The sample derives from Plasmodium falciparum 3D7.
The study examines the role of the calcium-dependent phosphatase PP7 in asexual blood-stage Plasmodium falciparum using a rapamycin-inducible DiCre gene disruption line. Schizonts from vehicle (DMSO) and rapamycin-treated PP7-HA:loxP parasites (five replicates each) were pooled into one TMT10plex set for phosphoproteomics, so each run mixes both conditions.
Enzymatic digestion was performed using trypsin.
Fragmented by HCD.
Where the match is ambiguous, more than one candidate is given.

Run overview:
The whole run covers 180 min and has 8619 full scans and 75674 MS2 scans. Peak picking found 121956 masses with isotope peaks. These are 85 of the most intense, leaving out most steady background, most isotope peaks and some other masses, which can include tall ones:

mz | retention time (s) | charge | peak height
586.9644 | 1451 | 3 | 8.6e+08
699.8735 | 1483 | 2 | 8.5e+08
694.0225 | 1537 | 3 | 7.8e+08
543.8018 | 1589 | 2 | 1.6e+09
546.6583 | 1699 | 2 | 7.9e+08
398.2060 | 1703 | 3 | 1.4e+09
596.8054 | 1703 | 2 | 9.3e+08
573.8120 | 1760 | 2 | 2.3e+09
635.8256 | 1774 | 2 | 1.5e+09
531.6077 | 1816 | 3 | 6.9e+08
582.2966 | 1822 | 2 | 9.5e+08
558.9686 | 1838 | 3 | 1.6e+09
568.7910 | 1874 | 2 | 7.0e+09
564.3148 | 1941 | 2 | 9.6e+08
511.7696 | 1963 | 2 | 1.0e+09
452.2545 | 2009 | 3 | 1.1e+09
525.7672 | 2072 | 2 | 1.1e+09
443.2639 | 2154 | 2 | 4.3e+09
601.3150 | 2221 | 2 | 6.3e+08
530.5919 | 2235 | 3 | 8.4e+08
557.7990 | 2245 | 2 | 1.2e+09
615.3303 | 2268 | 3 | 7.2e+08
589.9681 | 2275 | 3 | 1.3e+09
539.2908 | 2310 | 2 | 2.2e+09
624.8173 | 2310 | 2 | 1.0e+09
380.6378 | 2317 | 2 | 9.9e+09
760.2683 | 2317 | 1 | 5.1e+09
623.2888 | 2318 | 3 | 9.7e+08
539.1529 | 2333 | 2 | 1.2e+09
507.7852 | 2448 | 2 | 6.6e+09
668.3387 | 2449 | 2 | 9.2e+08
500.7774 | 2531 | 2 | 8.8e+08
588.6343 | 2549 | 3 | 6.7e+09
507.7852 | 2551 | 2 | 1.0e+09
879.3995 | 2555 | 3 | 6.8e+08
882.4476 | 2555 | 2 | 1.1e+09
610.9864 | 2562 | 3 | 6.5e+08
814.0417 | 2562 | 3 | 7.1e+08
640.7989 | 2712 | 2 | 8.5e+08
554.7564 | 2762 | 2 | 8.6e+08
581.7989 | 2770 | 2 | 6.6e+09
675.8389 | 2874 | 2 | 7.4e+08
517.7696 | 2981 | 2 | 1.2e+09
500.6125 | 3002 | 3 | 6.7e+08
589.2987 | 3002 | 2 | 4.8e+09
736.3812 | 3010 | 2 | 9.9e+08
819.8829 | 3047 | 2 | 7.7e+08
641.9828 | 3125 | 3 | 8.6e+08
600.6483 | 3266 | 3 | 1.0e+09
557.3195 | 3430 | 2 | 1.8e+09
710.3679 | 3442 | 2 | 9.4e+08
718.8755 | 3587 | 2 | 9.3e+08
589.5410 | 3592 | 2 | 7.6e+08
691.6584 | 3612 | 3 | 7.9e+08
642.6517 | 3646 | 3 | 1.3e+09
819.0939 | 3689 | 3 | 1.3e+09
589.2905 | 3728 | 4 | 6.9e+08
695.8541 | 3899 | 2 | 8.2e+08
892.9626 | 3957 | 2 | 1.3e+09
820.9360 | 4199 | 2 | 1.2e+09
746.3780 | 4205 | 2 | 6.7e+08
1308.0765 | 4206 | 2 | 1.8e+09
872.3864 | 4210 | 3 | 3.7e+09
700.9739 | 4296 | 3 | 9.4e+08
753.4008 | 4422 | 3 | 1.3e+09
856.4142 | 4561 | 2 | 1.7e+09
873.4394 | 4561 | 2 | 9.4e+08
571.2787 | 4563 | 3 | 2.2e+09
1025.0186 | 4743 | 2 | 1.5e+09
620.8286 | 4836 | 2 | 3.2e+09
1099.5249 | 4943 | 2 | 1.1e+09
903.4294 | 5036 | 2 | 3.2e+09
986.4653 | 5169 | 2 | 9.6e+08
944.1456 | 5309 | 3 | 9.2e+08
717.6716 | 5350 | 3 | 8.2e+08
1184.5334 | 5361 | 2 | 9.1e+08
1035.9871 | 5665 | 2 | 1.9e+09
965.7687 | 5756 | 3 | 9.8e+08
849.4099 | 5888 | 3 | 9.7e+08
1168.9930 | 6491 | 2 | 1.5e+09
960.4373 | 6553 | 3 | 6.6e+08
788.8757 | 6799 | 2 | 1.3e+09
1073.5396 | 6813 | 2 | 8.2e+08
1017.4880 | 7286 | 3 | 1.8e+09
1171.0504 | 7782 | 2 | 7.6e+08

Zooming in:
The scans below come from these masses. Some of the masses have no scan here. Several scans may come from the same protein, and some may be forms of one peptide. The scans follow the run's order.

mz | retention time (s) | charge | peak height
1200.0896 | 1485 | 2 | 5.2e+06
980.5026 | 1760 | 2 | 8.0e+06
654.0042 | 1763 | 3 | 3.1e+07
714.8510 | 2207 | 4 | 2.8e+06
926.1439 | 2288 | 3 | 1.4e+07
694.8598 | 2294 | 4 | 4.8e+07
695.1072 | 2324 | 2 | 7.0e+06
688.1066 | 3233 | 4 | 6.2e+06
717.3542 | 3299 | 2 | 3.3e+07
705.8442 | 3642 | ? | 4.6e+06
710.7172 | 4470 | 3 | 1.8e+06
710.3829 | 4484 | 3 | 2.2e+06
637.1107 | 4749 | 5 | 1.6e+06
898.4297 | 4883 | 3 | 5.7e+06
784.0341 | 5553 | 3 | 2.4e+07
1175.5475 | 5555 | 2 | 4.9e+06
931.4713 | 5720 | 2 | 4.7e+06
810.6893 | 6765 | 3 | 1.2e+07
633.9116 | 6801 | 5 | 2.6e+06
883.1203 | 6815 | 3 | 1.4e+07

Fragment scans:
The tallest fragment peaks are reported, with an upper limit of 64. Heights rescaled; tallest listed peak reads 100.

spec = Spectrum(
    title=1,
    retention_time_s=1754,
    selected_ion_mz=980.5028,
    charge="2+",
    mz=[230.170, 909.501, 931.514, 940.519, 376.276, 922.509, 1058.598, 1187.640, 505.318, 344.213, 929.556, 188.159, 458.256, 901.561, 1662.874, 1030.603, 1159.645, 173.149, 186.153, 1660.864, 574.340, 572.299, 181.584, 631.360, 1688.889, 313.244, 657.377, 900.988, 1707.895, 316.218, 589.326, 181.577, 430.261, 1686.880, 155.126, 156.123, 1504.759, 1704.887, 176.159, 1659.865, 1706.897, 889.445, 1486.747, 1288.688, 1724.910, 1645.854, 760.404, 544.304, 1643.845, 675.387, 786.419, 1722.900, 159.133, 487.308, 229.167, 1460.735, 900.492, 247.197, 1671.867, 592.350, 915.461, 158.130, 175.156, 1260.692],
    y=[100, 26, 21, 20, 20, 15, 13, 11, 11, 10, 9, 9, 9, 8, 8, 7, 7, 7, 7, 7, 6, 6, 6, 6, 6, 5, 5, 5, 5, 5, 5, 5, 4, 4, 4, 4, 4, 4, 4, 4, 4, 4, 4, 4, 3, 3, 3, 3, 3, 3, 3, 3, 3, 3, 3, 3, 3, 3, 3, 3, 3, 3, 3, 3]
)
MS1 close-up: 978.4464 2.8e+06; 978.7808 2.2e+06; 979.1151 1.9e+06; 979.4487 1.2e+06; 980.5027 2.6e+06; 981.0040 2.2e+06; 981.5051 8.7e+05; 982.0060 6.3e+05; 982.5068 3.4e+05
Proposed sequence: [+229.1629]-NNNK[+229.1629]EETS[+79.9663]EK[+229.1629]
ID confidence: 0.85
Other candidates: [+229.1629]-NNNK[+229.1629]EET[+79.9663]SEK[+229.1629] (0.15)
Source protein: Zinc finger protein, putative (PF3D7_0519600, Q8I3R4)
Peak labels (top candidate):
376.276  y1 +K[+229.1629]
505.318  y2 +E
344.213  b1 +[+229.1629]-N
458.256  b2 +N
572.299  b3 +N
929.556  b4 +K[+229.1629]
1058.598  b5 +E
1187.640  b6 +E
1288.688  b7 +T
487.308  y2-H2O
574.340  y3-H3PO4
675.387  y4-H3PO4
1486.747  b9-H3PO4
316.218  a1
430.261  a2
544.304  a3
901.561  a4
1030.603  a5
1159.645  a6
1260.692  a7
931.514  precursor-H3PO4(2+)
230.170  cleaved tag

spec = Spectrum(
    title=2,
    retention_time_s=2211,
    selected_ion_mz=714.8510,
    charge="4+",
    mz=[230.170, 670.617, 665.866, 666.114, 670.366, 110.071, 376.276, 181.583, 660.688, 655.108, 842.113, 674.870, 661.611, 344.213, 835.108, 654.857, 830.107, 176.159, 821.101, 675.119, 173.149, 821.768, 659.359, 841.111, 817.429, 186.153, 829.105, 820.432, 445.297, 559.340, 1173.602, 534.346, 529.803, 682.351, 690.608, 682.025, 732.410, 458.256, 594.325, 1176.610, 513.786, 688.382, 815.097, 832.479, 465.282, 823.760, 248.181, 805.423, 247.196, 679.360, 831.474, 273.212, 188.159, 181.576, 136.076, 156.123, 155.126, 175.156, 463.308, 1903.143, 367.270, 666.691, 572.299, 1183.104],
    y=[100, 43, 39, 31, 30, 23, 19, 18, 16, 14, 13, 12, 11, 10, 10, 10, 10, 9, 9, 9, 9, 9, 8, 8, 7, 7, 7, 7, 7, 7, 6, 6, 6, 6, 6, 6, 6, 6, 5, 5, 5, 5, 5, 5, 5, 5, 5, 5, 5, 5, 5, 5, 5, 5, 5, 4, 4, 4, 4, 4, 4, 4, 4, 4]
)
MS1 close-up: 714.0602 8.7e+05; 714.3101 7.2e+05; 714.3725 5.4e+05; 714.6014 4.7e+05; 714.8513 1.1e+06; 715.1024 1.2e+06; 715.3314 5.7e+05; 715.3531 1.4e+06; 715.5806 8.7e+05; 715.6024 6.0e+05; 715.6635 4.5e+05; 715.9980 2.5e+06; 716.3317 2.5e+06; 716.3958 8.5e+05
Against scan 1, this peptide measures about 896.38 Da heavier. The peaks in common include that scan's b1, b2, b3 and y1.
Proposed sequence: [+229.1629]-NNNK[+229.1629]EETS[+79.9663]EK[+229.1629]EENS[+79.9663]K[+229.1629]
ID confidence: 0.60
Other candidates: [+229.1629]-NNNK[+229.1629]EET[+79.9663]SEK[+229.1629]EENS[+79.9663]K[+229.1629] (0.30)
Source protein: Zinc finger protein, putative (PF3D7_0519600, Q8I3R4)
Peak labels (top candidate):
376.276  y1 +K[+229.1629]
344.213  b1 +[+229.1629]-N
458.256  b2 +N
572.299  b3 +N
465.282  b4(2+) +K[+229.1629]
529.803  b5(2+) +E
594.325  b6(2+) +E
445.297  y2-H3PO4
559.340  y3-H3PO4
688.382  y4-H3PO4
817.429  y5-H3PO4
679.360  b8-H3PO4(2+)
230.170  cleaved tag

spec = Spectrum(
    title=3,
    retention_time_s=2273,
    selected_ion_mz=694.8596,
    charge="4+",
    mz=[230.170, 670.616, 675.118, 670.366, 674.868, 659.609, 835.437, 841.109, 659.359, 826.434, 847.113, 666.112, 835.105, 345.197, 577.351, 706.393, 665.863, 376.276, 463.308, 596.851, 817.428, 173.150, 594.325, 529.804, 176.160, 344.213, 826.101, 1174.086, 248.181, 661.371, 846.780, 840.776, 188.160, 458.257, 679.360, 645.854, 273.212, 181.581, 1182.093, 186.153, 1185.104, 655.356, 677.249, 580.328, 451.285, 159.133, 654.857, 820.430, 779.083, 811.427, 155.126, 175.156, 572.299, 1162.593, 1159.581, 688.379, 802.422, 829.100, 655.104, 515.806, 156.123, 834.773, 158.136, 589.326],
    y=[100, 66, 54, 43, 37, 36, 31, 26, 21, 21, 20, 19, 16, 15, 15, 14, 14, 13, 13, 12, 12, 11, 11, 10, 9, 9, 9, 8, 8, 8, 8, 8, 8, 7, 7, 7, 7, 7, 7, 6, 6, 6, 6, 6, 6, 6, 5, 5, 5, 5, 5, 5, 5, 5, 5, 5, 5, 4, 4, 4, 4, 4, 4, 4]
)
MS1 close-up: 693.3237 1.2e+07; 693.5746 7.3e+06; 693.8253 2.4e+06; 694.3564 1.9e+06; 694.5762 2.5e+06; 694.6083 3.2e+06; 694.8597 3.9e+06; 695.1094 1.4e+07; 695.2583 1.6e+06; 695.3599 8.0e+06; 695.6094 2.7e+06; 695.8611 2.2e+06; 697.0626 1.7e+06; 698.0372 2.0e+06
Relative to scan 1, this peptide measures about 816.42 Da heavier. The peaks in common include scan 1's b1, b2, b3 and y1.
Proposed sequence: [+229.1629]-NNNK[+229.1629]EETS[+79.9663]EK[+229.1629]EENSK[+229.1629]
ID confidence: 0.60
Other candidates: [+229.1629]-NNNK[+229.1629]EET[+79.9663]SEK[+229.1629]EENSK[+229.1629] (0.35)
Source protein: Zinc finger protein, putative (PF3D7_0519600, Q8I3R4)
Peak labels (top candidate):
376.276  y1 +K[+229.1629]
463.308  y2 +S
577.351  y3 +N
706.393  y4 +E
835.437  y5 +E
596.851  y6(2+) +K[+229.1629]
661.371  y7(2+) +E
344.213  b1 +[+229.1629]-N
458.257  b2 +N
572.299  b3 +N
529.804  b5(2+) +K[+229.1629]E
594.325  b6(2+) +E
688.379  y4-H2O
817.428  y5-H2O
679.360  b8-H3PO4(2+)
670.366  precursor-H3PO4(4+)
230.170  cleaved tag
670.616  precursor-H3PO4(4+) 13C

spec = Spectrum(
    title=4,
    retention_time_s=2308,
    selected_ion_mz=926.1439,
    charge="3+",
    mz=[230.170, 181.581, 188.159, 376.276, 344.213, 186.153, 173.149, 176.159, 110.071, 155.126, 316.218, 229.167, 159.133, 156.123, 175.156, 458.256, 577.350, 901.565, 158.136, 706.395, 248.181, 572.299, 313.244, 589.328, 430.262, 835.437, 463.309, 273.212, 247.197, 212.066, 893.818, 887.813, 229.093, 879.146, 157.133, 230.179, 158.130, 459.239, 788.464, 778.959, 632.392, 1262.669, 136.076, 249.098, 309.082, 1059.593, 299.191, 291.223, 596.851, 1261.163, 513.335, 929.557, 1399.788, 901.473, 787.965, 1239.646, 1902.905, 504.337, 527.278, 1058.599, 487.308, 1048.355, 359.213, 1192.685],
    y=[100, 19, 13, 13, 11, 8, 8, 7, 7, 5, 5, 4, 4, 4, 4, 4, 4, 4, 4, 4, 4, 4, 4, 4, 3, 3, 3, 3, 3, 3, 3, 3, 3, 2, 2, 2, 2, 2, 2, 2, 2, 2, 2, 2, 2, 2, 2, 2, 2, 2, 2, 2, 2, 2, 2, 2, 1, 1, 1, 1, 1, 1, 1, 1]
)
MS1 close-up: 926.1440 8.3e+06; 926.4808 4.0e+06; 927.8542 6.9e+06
Relative to scan 1, this peptide measures about 816.42 Da heavier. Recurring here: that scan's b1, b2, b3, b4, b5 and y1.
Proposed sequence: [+229.1629]-NNNK[+229.1629]EET[+79.9663]SEK[+229.1629]EENSK[+229.1629]
ID confidence: 0.50
Other candidates: [+229.1629]-NNNK[+229.1629]EETS[+79.9663]EK[+229.1629]EENSK[+229.1629] (0.45)
Source protein: Zinc finger protein, putative (PF3D7_0519600, Q8I3R4)
Peak labels (top candidate):
376.276  y1 +K[+229.1629]
463.309  y2 +S
577.350  y3 +N
706.395  y4 +E
835.437  y5 +E
1192.685  y6 +K[+229.1629]
596.851  y6(2+)
344.213  b1 +[+229.1629]-N
458.256  b2 +N
572.299  b3 +N
929.557  b4 +K[+229.1629]
1058.599  b5 +E
316.218  a1
430.262  a2
901.565  a4
230.170  cleaved tag

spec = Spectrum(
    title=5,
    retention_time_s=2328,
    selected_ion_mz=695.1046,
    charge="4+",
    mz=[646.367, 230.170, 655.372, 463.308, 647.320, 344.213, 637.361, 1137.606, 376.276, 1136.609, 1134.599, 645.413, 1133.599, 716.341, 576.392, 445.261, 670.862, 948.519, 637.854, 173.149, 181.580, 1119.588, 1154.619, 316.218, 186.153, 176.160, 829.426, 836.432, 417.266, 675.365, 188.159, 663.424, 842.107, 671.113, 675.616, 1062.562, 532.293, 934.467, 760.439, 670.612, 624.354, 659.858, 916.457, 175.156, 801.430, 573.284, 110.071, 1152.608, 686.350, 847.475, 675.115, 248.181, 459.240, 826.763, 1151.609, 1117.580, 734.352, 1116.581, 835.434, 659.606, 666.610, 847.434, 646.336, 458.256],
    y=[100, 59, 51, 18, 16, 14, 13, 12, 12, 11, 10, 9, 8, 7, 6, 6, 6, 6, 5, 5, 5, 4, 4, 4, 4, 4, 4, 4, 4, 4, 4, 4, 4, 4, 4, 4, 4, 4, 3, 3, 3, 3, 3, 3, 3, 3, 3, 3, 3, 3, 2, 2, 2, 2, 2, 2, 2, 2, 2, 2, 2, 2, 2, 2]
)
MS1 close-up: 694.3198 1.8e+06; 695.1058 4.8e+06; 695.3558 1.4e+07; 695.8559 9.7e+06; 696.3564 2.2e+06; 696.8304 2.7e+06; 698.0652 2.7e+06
Proposed sequence: [+229.1629]-NNN[+0.9840]K[+229.1629]EET[+79.9663]SEK[+229.1629]EENSK[+229.1629]
ID confidence: 0.20
Other candidates: [+229.1629]-NN[+0.9840]NK[+229.1629]EET[+79.9663]SEK[+229.1629]EENSK[+229.1629] (0.15)
Source protein: Zinc finger protein, putative (PF3D7_0519600, Q8I3R4), if the peptide is right
Peak labels (top candidate):
376.276  y1 +K[+229.1629]
463.308  y2 +S
835.434  y5 +EEN
344.213  b1 +[+229.1629]-N
458.256  b2 +N
573.284  b3 +N[+0.9840]
734.352  b12(3+)
316.218  a1
670.612  precursor-H3PO4(4+)
230.170  cleaved tag
670.862  precursor-H3PO4(4+) 13C
671.113  precursor-H3PO4(4+) 13C2

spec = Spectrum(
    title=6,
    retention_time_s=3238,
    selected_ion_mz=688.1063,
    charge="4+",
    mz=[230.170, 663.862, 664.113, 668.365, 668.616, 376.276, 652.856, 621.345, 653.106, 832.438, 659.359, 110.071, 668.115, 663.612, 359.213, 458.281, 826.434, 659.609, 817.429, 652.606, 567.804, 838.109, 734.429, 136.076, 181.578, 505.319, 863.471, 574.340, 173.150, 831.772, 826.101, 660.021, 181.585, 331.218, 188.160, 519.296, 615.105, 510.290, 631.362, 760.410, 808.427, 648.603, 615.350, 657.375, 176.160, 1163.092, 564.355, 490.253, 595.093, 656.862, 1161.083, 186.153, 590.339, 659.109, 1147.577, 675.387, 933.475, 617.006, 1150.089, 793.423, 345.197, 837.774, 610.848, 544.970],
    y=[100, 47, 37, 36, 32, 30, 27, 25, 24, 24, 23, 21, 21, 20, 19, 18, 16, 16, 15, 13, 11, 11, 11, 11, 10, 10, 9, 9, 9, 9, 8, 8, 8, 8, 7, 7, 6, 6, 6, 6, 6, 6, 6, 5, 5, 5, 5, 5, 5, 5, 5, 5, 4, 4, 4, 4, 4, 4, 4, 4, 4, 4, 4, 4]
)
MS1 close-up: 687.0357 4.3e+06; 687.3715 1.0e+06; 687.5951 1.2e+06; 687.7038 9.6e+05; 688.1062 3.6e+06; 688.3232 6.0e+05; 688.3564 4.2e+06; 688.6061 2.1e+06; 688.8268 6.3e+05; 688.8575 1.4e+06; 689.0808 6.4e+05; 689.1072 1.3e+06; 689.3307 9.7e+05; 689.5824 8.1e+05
Proposed sequence: [+229.1629]-EVYIERNNNK[+229.1629]EETS[+79.9663]EK[+229.1629]
ID confidence: 0.75
Other candidates: [+229.1629]-EVYIERNNNK[+229.1629]EET[+79.9663]SEK[+229.1629] (0.20)
Source protein: Zinc finger protein, putative (PF3D7_0519600, Q8I3R4)
Peak labels (top candidate):
376.276  y1 +K[+229.1629]
505.319  y2 +E
359.213  b1 +[+229.1629]-E
458.281  b2 +V
621.345  b3 +Y
734.429  b4 +I
863.471  b5 +E
510.290  b6(2+) +R
574.340  y3-H3PO4
675.387  y4-H3PO4
933.475  y6-H3PO4
331.218  a1
663.612  precursor-H3PO4(4+)
136.076  imm(Y)
230.170  cleaved tag
663.862  precursor-H3PO4(4+) 13C
664.113  precursor-H3PO4(4+) 13C2

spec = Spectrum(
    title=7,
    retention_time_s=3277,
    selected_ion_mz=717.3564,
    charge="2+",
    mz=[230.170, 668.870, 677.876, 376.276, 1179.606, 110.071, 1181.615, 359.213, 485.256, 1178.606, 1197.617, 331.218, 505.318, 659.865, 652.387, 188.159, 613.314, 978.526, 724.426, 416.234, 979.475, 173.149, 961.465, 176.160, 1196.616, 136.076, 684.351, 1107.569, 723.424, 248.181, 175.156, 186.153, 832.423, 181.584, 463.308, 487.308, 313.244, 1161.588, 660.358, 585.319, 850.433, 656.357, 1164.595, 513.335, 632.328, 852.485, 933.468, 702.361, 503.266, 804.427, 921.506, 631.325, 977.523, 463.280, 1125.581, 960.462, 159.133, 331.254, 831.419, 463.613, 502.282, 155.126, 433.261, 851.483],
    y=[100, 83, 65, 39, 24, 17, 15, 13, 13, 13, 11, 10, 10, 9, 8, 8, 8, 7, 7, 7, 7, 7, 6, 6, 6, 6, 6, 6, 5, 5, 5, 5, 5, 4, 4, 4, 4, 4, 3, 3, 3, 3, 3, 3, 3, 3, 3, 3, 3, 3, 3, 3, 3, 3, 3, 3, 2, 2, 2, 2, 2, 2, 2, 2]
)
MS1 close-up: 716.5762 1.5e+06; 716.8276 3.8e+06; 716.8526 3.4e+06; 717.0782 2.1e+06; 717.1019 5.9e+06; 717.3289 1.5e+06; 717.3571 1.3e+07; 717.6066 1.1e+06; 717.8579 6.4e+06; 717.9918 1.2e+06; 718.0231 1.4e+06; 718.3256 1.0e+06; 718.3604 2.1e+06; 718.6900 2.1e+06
Proposed sequence: [+229.1629]-EGS[+79.9663]QAFEK[+229.1629]
ID confidence: 0.99
Source protein: Protein KRI1, putative (PF3D7_0825500, Q8IB88)
Peak labels:
376.276  y1 +K[+229.1629]
505.318  y2 +E
652.387  y3 +F
723.424  y4 +A
851.483  y5 +Q
359.213  b1 +[+229.1629]-E
416.234  b2 +G
487.308  y2-H2O
977.523  y7-H3PO4
485.256  b3-H3PO4
613.314  b4-H3PO4
684.351  b5-H3PO4
831.419  b6-H3PO4
960.462  b7-H3PO4
331.218  a1
230.170  cleaved tag

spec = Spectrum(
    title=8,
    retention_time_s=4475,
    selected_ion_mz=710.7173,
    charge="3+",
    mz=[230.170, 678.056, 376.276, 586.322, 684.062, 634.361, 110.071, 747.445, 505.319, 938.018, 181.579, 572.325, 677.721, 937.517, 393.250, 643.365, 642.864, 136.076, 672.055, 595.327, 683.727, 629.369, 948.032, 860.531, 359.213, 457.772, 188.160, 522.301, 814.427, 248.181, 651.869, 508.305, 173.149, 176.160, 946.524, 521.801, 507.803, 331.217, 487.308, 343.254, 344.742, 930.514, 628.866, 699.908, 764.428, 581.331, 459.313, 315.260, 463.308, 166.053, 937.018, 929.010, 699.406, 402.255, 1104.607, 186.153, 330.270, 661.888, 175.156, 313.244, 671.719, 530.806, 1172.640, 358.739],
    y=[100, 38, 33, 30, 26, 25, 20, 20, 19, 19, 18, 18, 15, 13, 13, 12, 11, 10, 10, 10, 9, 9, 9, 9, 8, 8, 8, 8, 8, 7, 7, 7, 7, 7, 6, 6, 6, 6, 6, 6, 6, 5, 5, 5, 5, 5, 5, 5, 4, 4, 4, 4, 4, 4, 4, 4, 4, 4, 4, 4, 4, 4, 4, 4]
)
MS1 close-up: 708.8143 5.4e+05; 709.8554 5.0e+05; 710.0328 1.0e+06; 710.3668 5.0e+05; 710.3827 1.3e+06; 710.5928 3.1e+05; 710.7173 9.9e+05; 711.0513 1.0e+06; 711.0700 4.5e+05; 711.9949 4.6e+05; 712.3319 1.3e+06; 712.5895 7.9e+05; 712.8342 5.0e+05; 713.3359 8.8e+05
Proposed sequence: [+229.1629]-EK[+229.1629]S[+79.9663]EQELLEEK[+229.1629] isolated at M+1
ID confidence: 0.99
Source protein: Protein KRI1, putative (PF3D7_0825500, Q8IB88)
Peak labels:
376.276  y1 +K[+229.1629]
505.319  y2 +E
634.361  y3 +E
747.445  y4 +L
860.531  y5 +L
359.213  b1 +[+229.1629]-E
358.739  b2(2+) +K[+229.1629]
487.308  y2-H2O
393.250  b3-H3PO4(2+)
457.772  b4-H3PO4(2+)
521.801  b5-H3PO4(2+)
586.322  b6-H3PO4(2+)
642.864  b7-H3PO4(2+)
699.406  b8-H3PO4(2+)
331.217  a1
677.721  precursor-H3PO4(3+)
230.170  cleaved tag
522.301  b5-H3PO4(2+) 13C
643.365  b7-H3PO4(2+) 13C
678.056  precursor-H3PO4(3+) 13C
699.908  b8-H3PO4(2+) 13C

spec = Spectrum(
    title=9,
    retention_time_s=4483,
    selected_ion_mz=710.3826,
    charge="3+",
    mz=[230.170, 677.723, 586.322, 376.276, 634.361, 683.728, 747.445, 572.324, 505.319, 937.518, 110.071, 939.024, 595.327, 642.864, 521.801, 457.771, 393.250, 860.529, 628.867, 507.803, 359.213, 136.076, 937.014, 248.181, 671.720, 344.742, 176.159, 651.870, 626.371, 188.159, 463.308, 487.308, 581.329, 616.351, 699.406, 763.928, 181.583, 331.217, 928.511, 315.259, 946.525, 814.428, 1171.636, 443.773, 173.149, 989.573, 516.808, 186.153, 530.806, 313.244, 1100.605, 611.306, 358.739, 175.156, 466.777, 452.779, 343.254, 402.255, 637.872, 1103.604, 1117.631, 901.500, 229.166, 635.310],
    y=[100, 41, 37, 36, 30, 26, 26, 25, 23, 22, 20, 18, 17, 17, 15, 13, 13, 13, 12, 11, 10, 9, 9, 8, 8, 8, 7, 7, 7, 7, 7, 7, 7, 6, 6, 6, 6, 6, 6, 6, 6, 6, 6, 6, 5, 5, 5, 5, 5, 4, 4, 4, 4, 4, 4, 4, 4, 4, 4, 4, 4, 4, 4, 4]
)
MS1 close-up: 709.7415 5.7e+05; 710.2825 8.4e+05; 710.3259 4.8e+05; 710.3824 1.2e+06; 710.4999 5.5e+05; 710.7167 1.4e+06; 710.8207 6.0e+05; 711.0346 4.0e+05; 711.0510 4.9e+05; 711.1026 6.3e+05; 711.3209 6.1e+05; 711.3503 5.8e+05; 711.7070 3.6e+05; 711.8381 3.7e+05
Proposed sequence: [+229.1629]-EK[+229.1629]S[+79.9663]EQELLEEK[+229.1629]
ID confidence: 0.99
Source protein: Protein KRI1, putative (PF3D7_0825500, Q8IB88)
Peak labels:
376.276  y1 +K[+229.1629]
505.319  y2 +E
634.361  y3 +E
747.445  y4 +L
860.529  y5 +L
989.573  y6 +E
1117.631  y7 +Q
359.213  b1 +[+229.1629]-E
358.739  b2(2+) +K[+229.1629]
635.310  b6(2+)
487.308  y2-H2O
616.351  y3-H2O
1100.605  y7-NH3
393.250  b3-H3PO4(2+)
457.771  b4-H3PO4(2+)
521.801  b5-H3PO4(2+)
1171.636  b6-H3PO4
586.322  b6-H3PO4(2+)
642.864  b7-H3PO4(2+)
699.406  b8-H3PO4(2+)
763.928  b9-H3PO4(2+)
331.217  a1
677.723  precursor-H3PO4(3+)
230.170  cleaved tag

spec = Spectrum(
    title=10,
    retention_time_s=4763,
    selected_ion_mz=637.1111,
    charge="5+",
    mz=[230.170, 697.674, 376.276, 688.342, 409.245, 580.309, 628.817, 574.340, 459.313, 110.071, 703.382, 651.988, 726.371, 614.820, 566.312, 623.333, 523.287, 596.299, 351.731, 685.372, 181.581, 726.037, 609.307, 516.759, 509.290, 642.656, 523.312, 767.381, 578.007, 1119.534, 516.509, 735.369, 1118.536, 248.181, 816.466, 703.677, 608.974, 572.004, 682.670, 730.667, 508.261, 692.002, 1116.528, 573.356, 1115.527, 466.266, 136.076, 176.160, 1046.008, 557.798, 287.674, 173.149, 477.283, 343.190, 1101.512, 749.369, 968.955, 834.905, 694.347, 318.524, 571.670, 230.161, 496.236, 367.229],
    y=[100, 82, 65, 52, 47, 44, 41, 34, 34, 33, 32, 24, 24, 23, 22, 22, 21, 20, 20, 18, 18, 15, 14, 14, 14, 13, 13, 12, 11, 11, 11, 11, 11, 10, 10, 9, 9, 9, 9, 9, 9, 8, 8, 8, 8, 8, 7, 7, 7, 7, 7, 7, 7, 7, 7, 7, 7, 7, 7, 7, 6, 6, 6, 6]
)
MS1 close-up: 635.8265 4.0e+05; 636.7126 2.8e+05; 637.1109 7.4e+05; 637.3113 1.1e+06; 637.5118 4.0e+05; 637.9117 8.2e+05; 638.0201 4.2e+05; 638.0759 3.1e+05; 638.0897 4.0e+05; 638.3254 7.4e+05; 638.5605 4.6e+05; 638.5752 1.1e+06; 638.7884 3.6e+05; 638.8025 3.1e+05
Proposed sequence: [+229.1629]-HNDK[+229.1629]LS[+79.9663]C[+57.0215]EEDREHILEDM[+15.9949]K[+229.1629]
ID confidence: 0.90
Source protein: Zinc finger protein, putative (PF3D7_0519600, Q8I3R4)
Peak labels:
376.276  y1 +K[+229.1629]
523.312  y2 +M[+15.9949]
767.381  y4 +ED
367.229  b1 +[+229.1629]-H
596.299  b3 +ND
477.283  b4(2+) +K[+229.1629]
318.524  b4(3+)
459.313  y2-CH4SO
574.340  y3-CH4SO
703.382  y4-CH4SO
749.369  y4-H2O
816.466  y5-CH4SO
834.905  b10-H3PO4(2+)
1046.008  b13-H3PO4(2+)
110.071  imm(H)
230.170  cleaved tag

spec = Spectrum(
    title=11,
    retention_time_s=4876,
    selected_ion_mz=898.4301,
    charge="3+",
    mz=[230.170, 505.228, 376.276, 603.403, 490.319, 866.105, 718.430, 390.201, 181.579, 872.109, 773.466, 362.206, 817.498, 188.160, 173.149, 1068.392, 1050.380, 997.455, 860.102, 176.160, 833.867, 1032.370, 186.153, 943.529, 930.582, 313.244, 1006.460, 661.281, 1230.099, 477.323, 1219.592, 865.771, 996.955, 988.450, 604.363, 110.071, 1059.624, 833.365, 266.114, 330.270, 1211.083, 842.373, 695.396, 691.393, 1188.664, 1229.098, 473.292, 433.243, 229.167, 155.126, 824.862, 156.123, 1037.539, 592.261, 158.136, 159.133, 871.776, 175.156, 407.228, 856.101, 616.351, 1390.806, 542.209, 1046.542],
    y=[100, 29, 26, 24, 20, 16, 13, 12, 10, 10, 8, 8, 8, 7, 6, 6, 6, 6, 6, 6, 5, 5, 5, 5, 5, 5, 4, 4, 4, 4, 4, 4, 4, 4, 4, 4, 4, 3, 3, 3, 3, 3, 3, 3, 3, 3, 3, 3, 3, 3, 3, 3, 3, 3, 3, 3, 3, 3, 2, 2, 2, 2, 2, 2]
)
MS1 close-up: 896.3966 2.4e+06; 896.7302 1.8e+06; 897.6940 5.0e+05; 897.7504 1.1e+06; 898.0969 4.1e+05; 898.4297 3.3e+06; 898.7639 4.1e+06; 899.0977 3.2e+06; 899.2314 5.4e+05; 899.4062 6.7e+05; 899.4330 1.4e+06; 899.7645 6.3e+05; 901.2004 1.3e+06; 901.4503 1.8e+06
Proposed sequence: [+229.1629]-C[+57.0215]DSS[+79.9663]NC[+57.0215]DK[+229.1629]EELVDINK[+229.1629]
ID confidence: 0.98
Source protein: Zinc finger protein, putative (PF3D7_0519600, Q8I3R4)
Peak labels:
376.276  y1 +K[+229.1629]
490.319  y2 +N
603.403  y3 +I
718.430  y4 +D
817.498  y5 +V
930.582  y6 +L
1059.624  y7 +E
1188.664  y8 +E
773.466  y9(2+) +K[+229.1629]
390.201  b1 +[+229.1629]-C[+57.0215]
505.228  b2 +D
592.261  b3 +S
473.292  y2-NH3
661.281  b4-H3PO4
1050.380  b7-H3PO4
833.365  b10-H3PO4(2+)
996.955  b13-H3PO4(2+)
362.206  a1
865.771  precursor-H3PO4(3+)
616.351  int K[+229.1629]EE
230.170  cleaved tag
833.867  b10-H3PO4(2+) 13C
997.455  b13-H3PO4(2+) 13C

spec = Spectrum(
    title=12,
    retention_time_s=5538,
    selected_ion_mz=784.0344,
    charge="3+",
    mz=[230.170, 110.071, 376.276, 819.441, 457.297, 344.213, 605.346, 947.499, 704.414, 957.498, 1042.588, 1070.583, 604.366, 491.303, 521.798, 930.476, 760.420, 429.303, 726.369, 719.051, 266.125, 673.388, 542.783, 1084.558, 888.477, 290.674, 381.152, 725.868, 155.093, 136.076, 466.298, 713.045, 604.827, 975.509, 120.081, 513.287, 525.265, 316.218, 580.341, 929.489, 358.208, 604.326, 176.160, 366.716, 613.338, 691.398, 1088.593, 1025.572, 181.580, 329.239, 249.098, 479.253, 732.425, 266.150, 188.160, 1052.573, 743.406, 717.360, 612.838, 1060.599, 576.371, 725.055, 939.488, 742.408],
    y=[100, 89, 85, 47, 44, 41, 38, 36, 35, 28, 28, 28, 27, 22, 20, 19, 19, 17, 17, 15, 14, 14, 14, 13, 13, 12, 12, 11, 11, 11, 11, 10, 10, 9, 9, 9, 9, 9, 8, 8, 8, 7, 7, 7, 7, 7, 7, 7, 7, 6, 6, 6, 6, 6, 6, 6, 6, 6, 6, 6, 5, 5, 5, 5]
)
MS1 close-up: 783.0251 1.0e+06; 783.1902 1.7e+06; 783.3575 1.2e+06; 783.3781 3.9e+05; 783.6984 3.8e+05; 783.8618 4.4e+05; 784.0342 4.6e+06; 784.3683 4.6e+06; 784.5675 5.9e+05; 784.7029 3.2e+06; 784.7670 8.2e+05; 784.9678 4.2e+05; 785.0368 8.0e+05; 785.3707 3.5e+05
Proposed sequence: [+229.1629]-NLFSS[+79.9663]QS[+79.9663]IHQDVNDK[+229.1629]
ID confidence: 0.85
Other candidates: [+229.1629]-NLFS[+79.9663]SQS[+79.9663]IHQDVNDK[+229.1629] (0.10)
Source protein: Zinc finger protein, putative (PF3D7_0519600, Q8I3R4)
Peak labels (top candidate):
376.276  y1 +K[+229.1629]
491.303  y2 +D
605.346  y3 +N
704.414  y4 +V
819.441  y5 +D
947.499  y6 +Q
1084.558  y7 +H
542.783  y7(2+)
344.213  b1 +[+229.1629]-N
457.297  b2 +L
604.366  b3 +F
691.398  b4 +S
929.489  y6-H2O
930.476  y6-NH3
673.388  b4-H2O
760.420  b5-H3PO4
888.477  b6-H3PO4
316.218  a1
429.303  a2
576.371  a3
266.125  int HQ
381.152  int HQD
110.071  imm(H)
120.081  imm(F)
230.170  cleaved tag

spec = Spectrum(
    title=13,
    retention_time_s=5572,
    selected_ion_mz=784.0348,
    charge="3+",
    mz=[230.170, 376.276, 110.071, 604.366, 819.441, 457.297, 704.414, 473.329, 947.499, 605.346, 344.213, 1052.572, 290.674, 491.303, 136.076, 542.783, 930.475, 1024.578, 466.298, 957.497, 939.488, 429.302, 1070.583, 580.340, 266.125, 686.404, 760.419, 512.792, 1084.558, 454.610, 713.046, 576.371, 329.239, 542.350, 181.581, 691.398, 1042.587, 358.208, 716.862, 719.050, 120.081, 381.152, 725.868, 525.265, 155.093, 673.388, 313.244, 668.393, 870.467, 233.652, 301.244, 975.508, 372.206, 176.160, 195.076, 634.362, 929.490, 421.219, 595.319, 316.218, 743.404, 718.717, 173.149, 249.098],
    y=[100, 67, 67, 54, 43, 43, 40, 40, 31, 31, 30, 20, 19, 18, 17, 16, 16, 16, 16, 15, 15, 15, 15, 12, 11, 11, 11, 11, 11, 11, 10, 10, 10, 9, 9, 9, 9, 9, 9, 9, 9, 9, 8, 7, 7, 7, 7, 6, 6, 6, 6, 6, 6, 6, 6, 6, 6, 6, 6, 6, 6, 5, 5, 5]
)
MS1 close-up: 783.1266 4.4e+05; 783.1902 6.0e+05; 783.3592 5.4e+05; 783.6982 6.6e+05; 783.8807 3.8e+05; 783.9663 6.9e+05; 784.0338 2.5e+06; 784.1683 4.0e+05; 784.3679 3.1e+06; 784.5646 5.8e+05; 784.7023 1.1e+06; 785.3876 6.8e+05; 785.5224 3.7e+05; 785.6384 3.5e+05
The same precursor as scan 12. The peaks in common include that scan's y1, y2, y3, y4, y5, y6, y7 and y7(2+).
Proposed sequence: [+229.1629]-NLFSS[+79.9663]QS[+79.9663]IHQDVNDK[+229.1629]
ID confidence: 0.95
Source protein: Zinc finger protein, putative (PF3D7_0519600, Q8I3R4)
Peak labels:
376.276  y1 +K[+229.1629]
491.303  y2 +D
605.346  y3 +N
704.414  y4 +V
819.441  y5 +D
947.499  y6 +Q
1084.558  y7 +H
542.783  y7(2+)
344.213  b1 +[+229.1629]-N
457.297  b2 +L
604.366  b3 +F
691.398  b4 +S
686.404  y4-H2O
929.490  y6-H2O
930.475  y6-NH3
673.388  b4-H2O
760.419  b5-H3PO4
316.218  a1
429.302  a2
576.371  a3
266.125  int HQ
381.152  int HQD
110.071  imm(H)
120.081  imm(F)
230.170  cleaved tag

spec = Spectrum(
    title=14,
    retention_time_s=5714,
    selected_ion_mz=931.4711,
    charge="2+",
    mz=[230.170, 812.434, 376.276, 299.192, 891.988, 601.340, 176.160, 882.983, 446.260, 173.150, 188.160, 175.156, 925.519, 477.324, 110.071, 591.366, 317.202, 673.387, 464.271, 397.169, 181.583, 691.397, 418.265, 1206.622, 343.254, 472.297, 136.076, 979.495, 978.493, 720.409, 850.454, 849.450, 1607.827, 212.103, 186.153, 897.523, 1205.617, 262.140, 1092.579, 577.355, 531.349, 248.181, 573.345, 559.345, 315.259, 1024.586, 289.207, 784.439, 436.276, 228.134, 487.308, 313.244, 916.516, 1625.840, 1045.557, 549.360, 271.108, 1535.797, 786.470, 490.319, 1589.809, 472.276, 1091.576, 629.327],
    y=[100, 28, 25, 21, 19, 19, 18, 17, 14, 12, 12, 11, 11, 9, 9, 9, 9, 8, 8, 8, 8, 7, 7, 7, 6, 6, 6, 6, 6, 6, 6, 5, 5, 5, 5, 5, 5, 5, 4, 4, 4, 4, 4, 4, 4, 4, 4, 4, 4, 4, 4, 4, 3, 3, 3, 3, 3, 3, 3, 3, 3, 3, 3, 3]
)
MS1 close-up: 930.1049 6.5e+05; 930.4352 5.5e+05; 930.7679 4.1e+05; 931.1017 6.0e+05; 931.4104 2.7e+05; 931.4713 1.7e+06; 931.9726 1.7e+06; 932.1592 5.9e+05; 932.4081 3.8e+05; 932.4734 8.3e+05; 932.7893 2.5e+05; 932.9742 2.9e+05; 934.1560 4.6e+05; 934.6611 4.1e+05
Proposed sequence: [+229.1629]-S[+79.9663]FINIEEENTK[+229.1629]
ID confidence: 0.99
Source protein: Zinc finger protein, putative (PF3D7_0519600, Q8I3R4)
Peak labels:
376.276  y1 +K[+229.1629]
477.324  y2 +T
591.366  y3 +N
720.409  y4 +E
849.450  y5 +E
978.493  y6 +E
1091.576  y7 +I
1205.617  y8 +N
397.169  b1 +[+229.1629]-S[+79.9663]
446.260  b2-H3PO4
559.345  b3-H3PO4
673.387  b4-H3PO4
786.470  b5-H3PO4
629.327  a3
230.170  cleaved tag
850.454  y5 13C
979.495  y6 13C

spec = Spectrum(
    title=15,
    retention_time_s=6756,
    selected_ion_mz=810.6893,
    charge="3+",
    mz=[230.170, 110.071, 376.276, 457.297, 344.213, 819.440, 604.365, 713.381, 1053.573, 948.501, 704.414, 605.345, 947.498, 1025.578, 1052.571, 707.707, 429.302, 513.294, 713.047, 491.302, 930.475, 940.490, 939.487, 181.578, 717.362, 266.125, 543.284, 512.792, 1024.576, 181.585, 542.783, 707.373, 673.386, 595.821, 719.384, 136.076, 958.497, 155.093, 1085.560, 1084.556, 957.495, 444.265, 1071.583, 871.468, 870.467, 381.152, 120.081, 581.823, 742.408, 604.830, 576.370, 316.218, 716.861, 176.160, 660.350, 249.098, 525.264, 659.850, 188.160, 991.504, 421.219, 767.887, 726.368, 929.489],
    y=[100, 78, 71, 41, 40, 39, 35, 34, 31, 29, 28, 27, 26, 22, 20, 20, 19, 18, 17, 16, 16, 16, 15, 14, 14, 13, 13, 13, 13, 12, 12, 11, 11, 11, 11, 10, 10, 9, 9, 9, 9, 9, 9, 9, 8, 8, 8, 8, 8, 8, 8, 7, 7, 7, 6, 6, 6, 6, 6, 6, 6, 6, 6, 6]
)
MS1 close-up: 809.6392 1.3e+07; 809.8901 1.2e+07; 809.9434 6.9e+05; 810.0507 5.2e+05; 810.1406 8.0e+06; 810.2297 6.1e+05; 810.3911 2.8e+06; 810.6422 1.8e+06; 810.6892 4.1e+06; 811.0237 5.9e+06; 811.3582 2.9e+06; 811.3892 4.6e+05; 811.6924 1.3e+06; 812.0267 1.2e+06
Compared with scan 13, the neutral mass is about 79.96 Da heavier. Recurring here: scan 13's y1, y2, y3, y4, y5, y6, y7 and y7(2+).
Proposed sequence: [+229.1629]-NLFS[+79.9663]S[+79.9663]QS[+79.9663]IHQDVNDK[+229.1629]
ID confidence: 0.95
Source protein: Zinc finger protein, putative (PF3D7_0519600, Q8I3R4)
Peak labels:
376.276  y1 +K[+229.1629]
491.302  y2 +D
605.345  y3 +N
704.414  y4 +V
819.440  y5 +D
947.498  y6 +Q
1084.556  y7 +H
542.783  y7(2+)
344.213  b1 +[+229.1629]-N
457.297  b2 +L
604.365  b3 +F
929.489  y6-H2O
930.475  y6-NH3
673.386  b4-H3PO4
316.218  a1
429.302  a2
576.370  a3
266.125  int HQ
381.152  int HQD
110.071  imm(H)
120.081  imm(F)
230.170  cleaved tag
543.284  y7(2+) 13C
948.501  y6 13C
1085.560  y7 13C

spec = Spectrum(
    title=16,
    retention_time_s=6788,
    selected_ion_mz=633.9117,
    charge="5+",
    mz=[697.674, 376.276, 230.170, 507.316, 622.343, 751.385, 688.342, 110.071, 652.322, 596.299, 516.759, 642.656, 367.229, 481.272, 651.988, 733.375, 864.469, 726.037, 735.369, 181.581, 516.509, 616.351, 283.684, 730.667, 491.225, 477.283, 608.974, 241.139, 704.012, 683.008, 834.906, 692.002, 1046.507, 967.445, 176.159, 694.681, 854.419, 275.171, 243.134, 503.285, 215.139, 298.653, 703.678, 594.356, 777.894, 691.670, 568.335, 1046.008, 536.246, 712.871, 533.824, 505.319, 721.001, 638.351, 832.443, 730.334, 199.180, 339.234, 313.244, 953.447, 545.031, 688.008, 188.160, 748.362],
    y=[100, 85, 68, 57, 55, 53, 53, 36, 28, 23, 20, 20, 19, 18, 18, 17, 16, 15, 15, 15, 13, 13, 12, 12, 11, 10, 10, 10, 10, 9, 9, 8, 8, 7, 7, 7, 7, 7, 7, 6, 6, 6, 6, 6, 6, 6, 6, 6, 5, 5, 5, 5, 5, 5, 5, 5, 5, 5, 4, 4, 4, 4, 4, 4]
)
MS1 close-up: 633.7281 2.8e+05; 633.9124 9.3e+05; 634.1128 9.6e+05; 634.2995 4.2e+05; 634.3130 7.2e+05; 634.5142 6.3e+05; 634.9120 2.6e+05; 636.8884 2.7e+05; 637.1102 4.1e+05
Against scan 10, the neutral mass is about 16.00 Da lighter. Shared peaks include that scan's b1, b3, b4(2+) and y1. Shifted by that mass: that scan's y2 to 507.316, y4 to 751.385.
Proposed sequence: [+229.1629]-HNDK[+229.1629]LS[+79.9663]C[+57.0215]EEDREHILEDMK[+229.1629]
ID confidence: 0.99
Source protein: Zinc finger protein, putative (PF3D7_0519600, Q8I3R4)
Peak labels:
376.276  y1 +K[+229.1629]
507.316  y2 +M
622.343  y3 +D
751.385  y4 +E
864.469  y5 +L
367.229  b1 +[+229.1629]-H
481.272  b2 +N
241.139  b2(2+)
596.299  b3 +D
298.653  b3(2+)
477.283  b4(2+) +K[+229.1629]
533.824  b5(2+) +L
730.334  b13(3+)
733.375  y4-H2O
568.335  b6-H3PO4(2+)
712.871  b8-H3PO4(2+)
834.906  b10-H3PO4(2+)
1046.008  b13-H3PO4(2+)
339.234  a1
215.139  int LE-CO
243.134  int LE
638.351  int K[+229.1629]LS[+79.9663]
110.071  imm(H)
230.170  cleaved tag
730.667  b13(3+) 13C
1046.507  b13-H3PO4(2+) 13C

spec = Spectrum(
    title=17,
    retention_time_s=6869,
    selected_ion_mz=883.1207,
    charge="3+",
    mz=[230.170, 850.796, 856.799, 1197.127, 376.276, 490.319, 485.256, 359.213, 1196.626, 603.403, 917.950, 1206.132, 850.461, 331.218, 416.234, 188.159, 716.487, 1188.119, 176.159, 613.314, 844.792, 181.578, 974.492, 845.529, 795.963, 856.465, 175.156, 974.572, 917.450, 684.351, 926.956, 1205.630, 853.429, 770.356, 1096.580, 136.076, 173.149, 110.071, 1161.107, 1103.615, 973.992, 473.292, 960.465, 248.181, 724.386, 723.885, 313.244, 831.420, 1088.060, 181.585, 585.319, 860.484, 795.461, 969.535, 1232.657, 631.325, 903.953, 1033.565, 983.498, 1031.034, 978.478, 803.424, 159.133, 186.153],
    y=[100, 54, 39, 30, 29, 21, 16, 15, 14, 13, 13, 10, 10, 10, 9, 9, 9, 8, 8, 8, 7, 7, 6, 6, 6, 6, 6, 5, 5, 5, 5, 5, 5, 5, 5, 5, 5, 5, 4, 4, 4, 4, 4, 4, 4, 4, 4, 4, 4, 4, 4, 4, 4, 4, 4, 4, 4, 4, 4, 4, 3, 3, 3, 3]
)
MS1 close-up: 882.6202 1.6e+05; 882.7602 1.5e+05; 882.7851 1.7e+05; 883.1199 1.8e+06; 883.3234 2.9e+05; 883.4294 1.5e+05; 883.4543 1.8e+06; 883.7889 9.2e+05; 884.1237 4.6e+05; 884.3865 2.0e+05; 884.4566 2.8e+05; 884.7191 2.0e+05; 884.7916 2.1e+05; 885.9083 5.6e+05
Compared with scan 7, this peptide measures about 1213.64 Da heavier. Recurring here: scan 7's b1, b2 and y1.
Proposed sequence: [+229.1629]-EGS[+79.9663]QAFEK[+229.1629]EEEELLNK[+229.1629]
ID confidence: 0.99
Source protein: Protein KRI1, putative (PF3D7_0825500, Q8IB88)
Peak labels:
376.276  y1 +K[+229.1629]
490.319  y2 +N
603.403  y3 +L
716.487  y4 +L
845.529  y5 +E
974.572  y6 +E
1103.615  y7 +E
1232.657  y8 +E
795.461  y9(2+) +K[+229.1629]
359.213  b1 +[+229.1629]-E
416.234  b2 +G
473.292  y2-NH3
485.256  b3-H3PO4
613.314  b4-H3PO4
684.351  b5-H3PO4
831.420  b6-H3PO4
960.465  b7-H3PO4
723.885  b9-H3PO4(2+)
917.450  b12-H3PO4(2+)
973.992  b13-H3PO4(2+)
331.218  a1
850.461  precursor-H3PO4(3+)
230.170  cleaved tag
724.386  b9-H3PO4(2+) 13C
795.963  y9(2+) 13C
974.492  b13-H3PO4(2+) 13C

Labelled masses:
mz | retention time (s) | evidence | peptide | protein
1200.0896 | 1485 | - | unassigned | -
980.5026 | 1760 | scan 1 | [+229.1629]-NNNK[+229.1629]EETS[+79.9663]EK[+229.1629] (site uncertain) | Zinc finger protein, putative (Q8I3R4)
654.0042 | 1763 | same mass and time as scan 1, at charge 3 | [+229.1629]-NNNK[+229.1629]EETS[+79.9663]EK[+229.1629] (site uncertain) | Zinc finger protein, putative (Q8I3R4)
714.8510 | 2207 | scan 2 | [+229.1629]-NNNK[+229.1629]EETS[+79.9663]EK[+229.1629]EENS[+79.9663]K[+229.1629] (site uncertain) | Zinc finger protein, putative (Q8I3R4)
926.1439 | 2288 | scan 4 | [+229.1629]-NNNK[+229.1629]EET[+79.9663]SEK[+229.1629]EENSK[+229.1629] (site uncertain) | Zinc finger protein, putative (Q8I3R4)
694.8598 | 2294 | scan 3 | [+229.1629]-NNNK[+229.1629]EETS[+79.9663]EK[+229.1629]EENSK[+229.1629] (site uncertain) | Zinc finger protein, putative (Q8I3R4)
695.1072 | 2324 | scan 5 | [+229.1629]-NNN[+0.9840]K[+229.1629]EET[+79.9663]SEK[+229.1629]EENSK[+229.1629] (only a guess) | Zinc finger protein, putative (Q8I3R4), if the peptide is right
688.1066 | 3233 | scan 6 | [+229.1629]-EVYIERNNNK[+229.1629]EETS[+79.9663]EK[+229.1629] (site uncertain) | Zinc finger protein, putative (Q8I3R4)
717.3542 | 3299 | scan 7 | [+229.1629]-EGS[+79.9663]QAFEK[+229.1629] | Protein KRI1, putative (Q8IB88)
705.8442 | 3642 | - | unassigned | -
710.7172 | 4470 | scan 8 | [+229.1629]-EK[+229.1629]S[+79.9663]EQELLEEK[+229.1629] isolated at M+1 | Protein KRI1, putative (Q8IB88)
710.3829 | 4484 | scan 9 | [+229.1629]-EK[+229.1629]S[+79.9663]EQELLEEK[+229.1629] | Protein KRI1, putative (Q8IB88)
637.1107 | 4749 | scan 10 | [+229.1629]-HNDK[+229.1629]LS[+79.9663]C[+57.0215]EEDREHILEDM[+15.9949]K[+229.1629] | Zinc finger protein, putative (Q8I3R4)
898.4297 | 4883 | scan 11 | [+229.1629]-C[+57.0215]DSS[+79.9663]NC[+57.0215]DK[+229.1629]EELVDINK[+229.1629] | Zinc finger protein, putative (Q8I3R4)
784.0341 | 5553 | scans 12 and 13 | [+229.1629]-NLFSS[+79.9663]QS[+79.9663]IHQDVNDK[+229.1629] | Zinc finger protein, putative (Q8I3R4)
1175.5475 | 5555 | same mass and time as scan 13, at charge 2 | [+229.1629]-NLFSS[+79.9663]QS[+79.9663]IHQDVNDK[+229.1629] | Zinc finger protein, putative (Q8I3R4)
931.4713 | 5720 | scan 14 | [+229.1629]-S[+79.9663]FINIEEENTK[+229.1629] | Zinc finger protein, putative (Q8I3R4)
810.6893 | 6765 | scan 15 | [+229.1629]-NLFS[+79.9663]S[+79.9663]QS[+79.9663]IHQDVNDK[+229.1629] | Zinc finger protein, putative (Q8I3R4)
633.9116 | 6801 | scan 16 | [+229.1629]-HNDK[+229.1629]LS[+79.9663]C[+57.0215]EEDREHILEDMK[+229.1629] | Zinc finger protein, putative (Q8I3R4)
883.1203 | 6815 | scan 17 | [+229.1629]-EGS[+79.9663]QAFEK[+229.1629]EEEELLNK[+229.1629] | Protein KRI1, putative (Q8IB88)

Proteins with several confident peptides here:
- Scans 1, 2, 3, 4, 6, 10, 11, 12, 13, 14, 15 and 16: 7 peptides of Zinc finger protein, putative (PF3D7_0519600, Q8I3R4). These scans cover residues 17-43, 491-511 and 564-597 of its 755 residues. Scan 5 may belong here too.
- Scans 7, 8, 9 and 17: 3 peptides of Protein KRI1, putative (PF3D7_0825500, Q8IB88). These scans cover residues 213-228 and 276-286 of its 630 residues.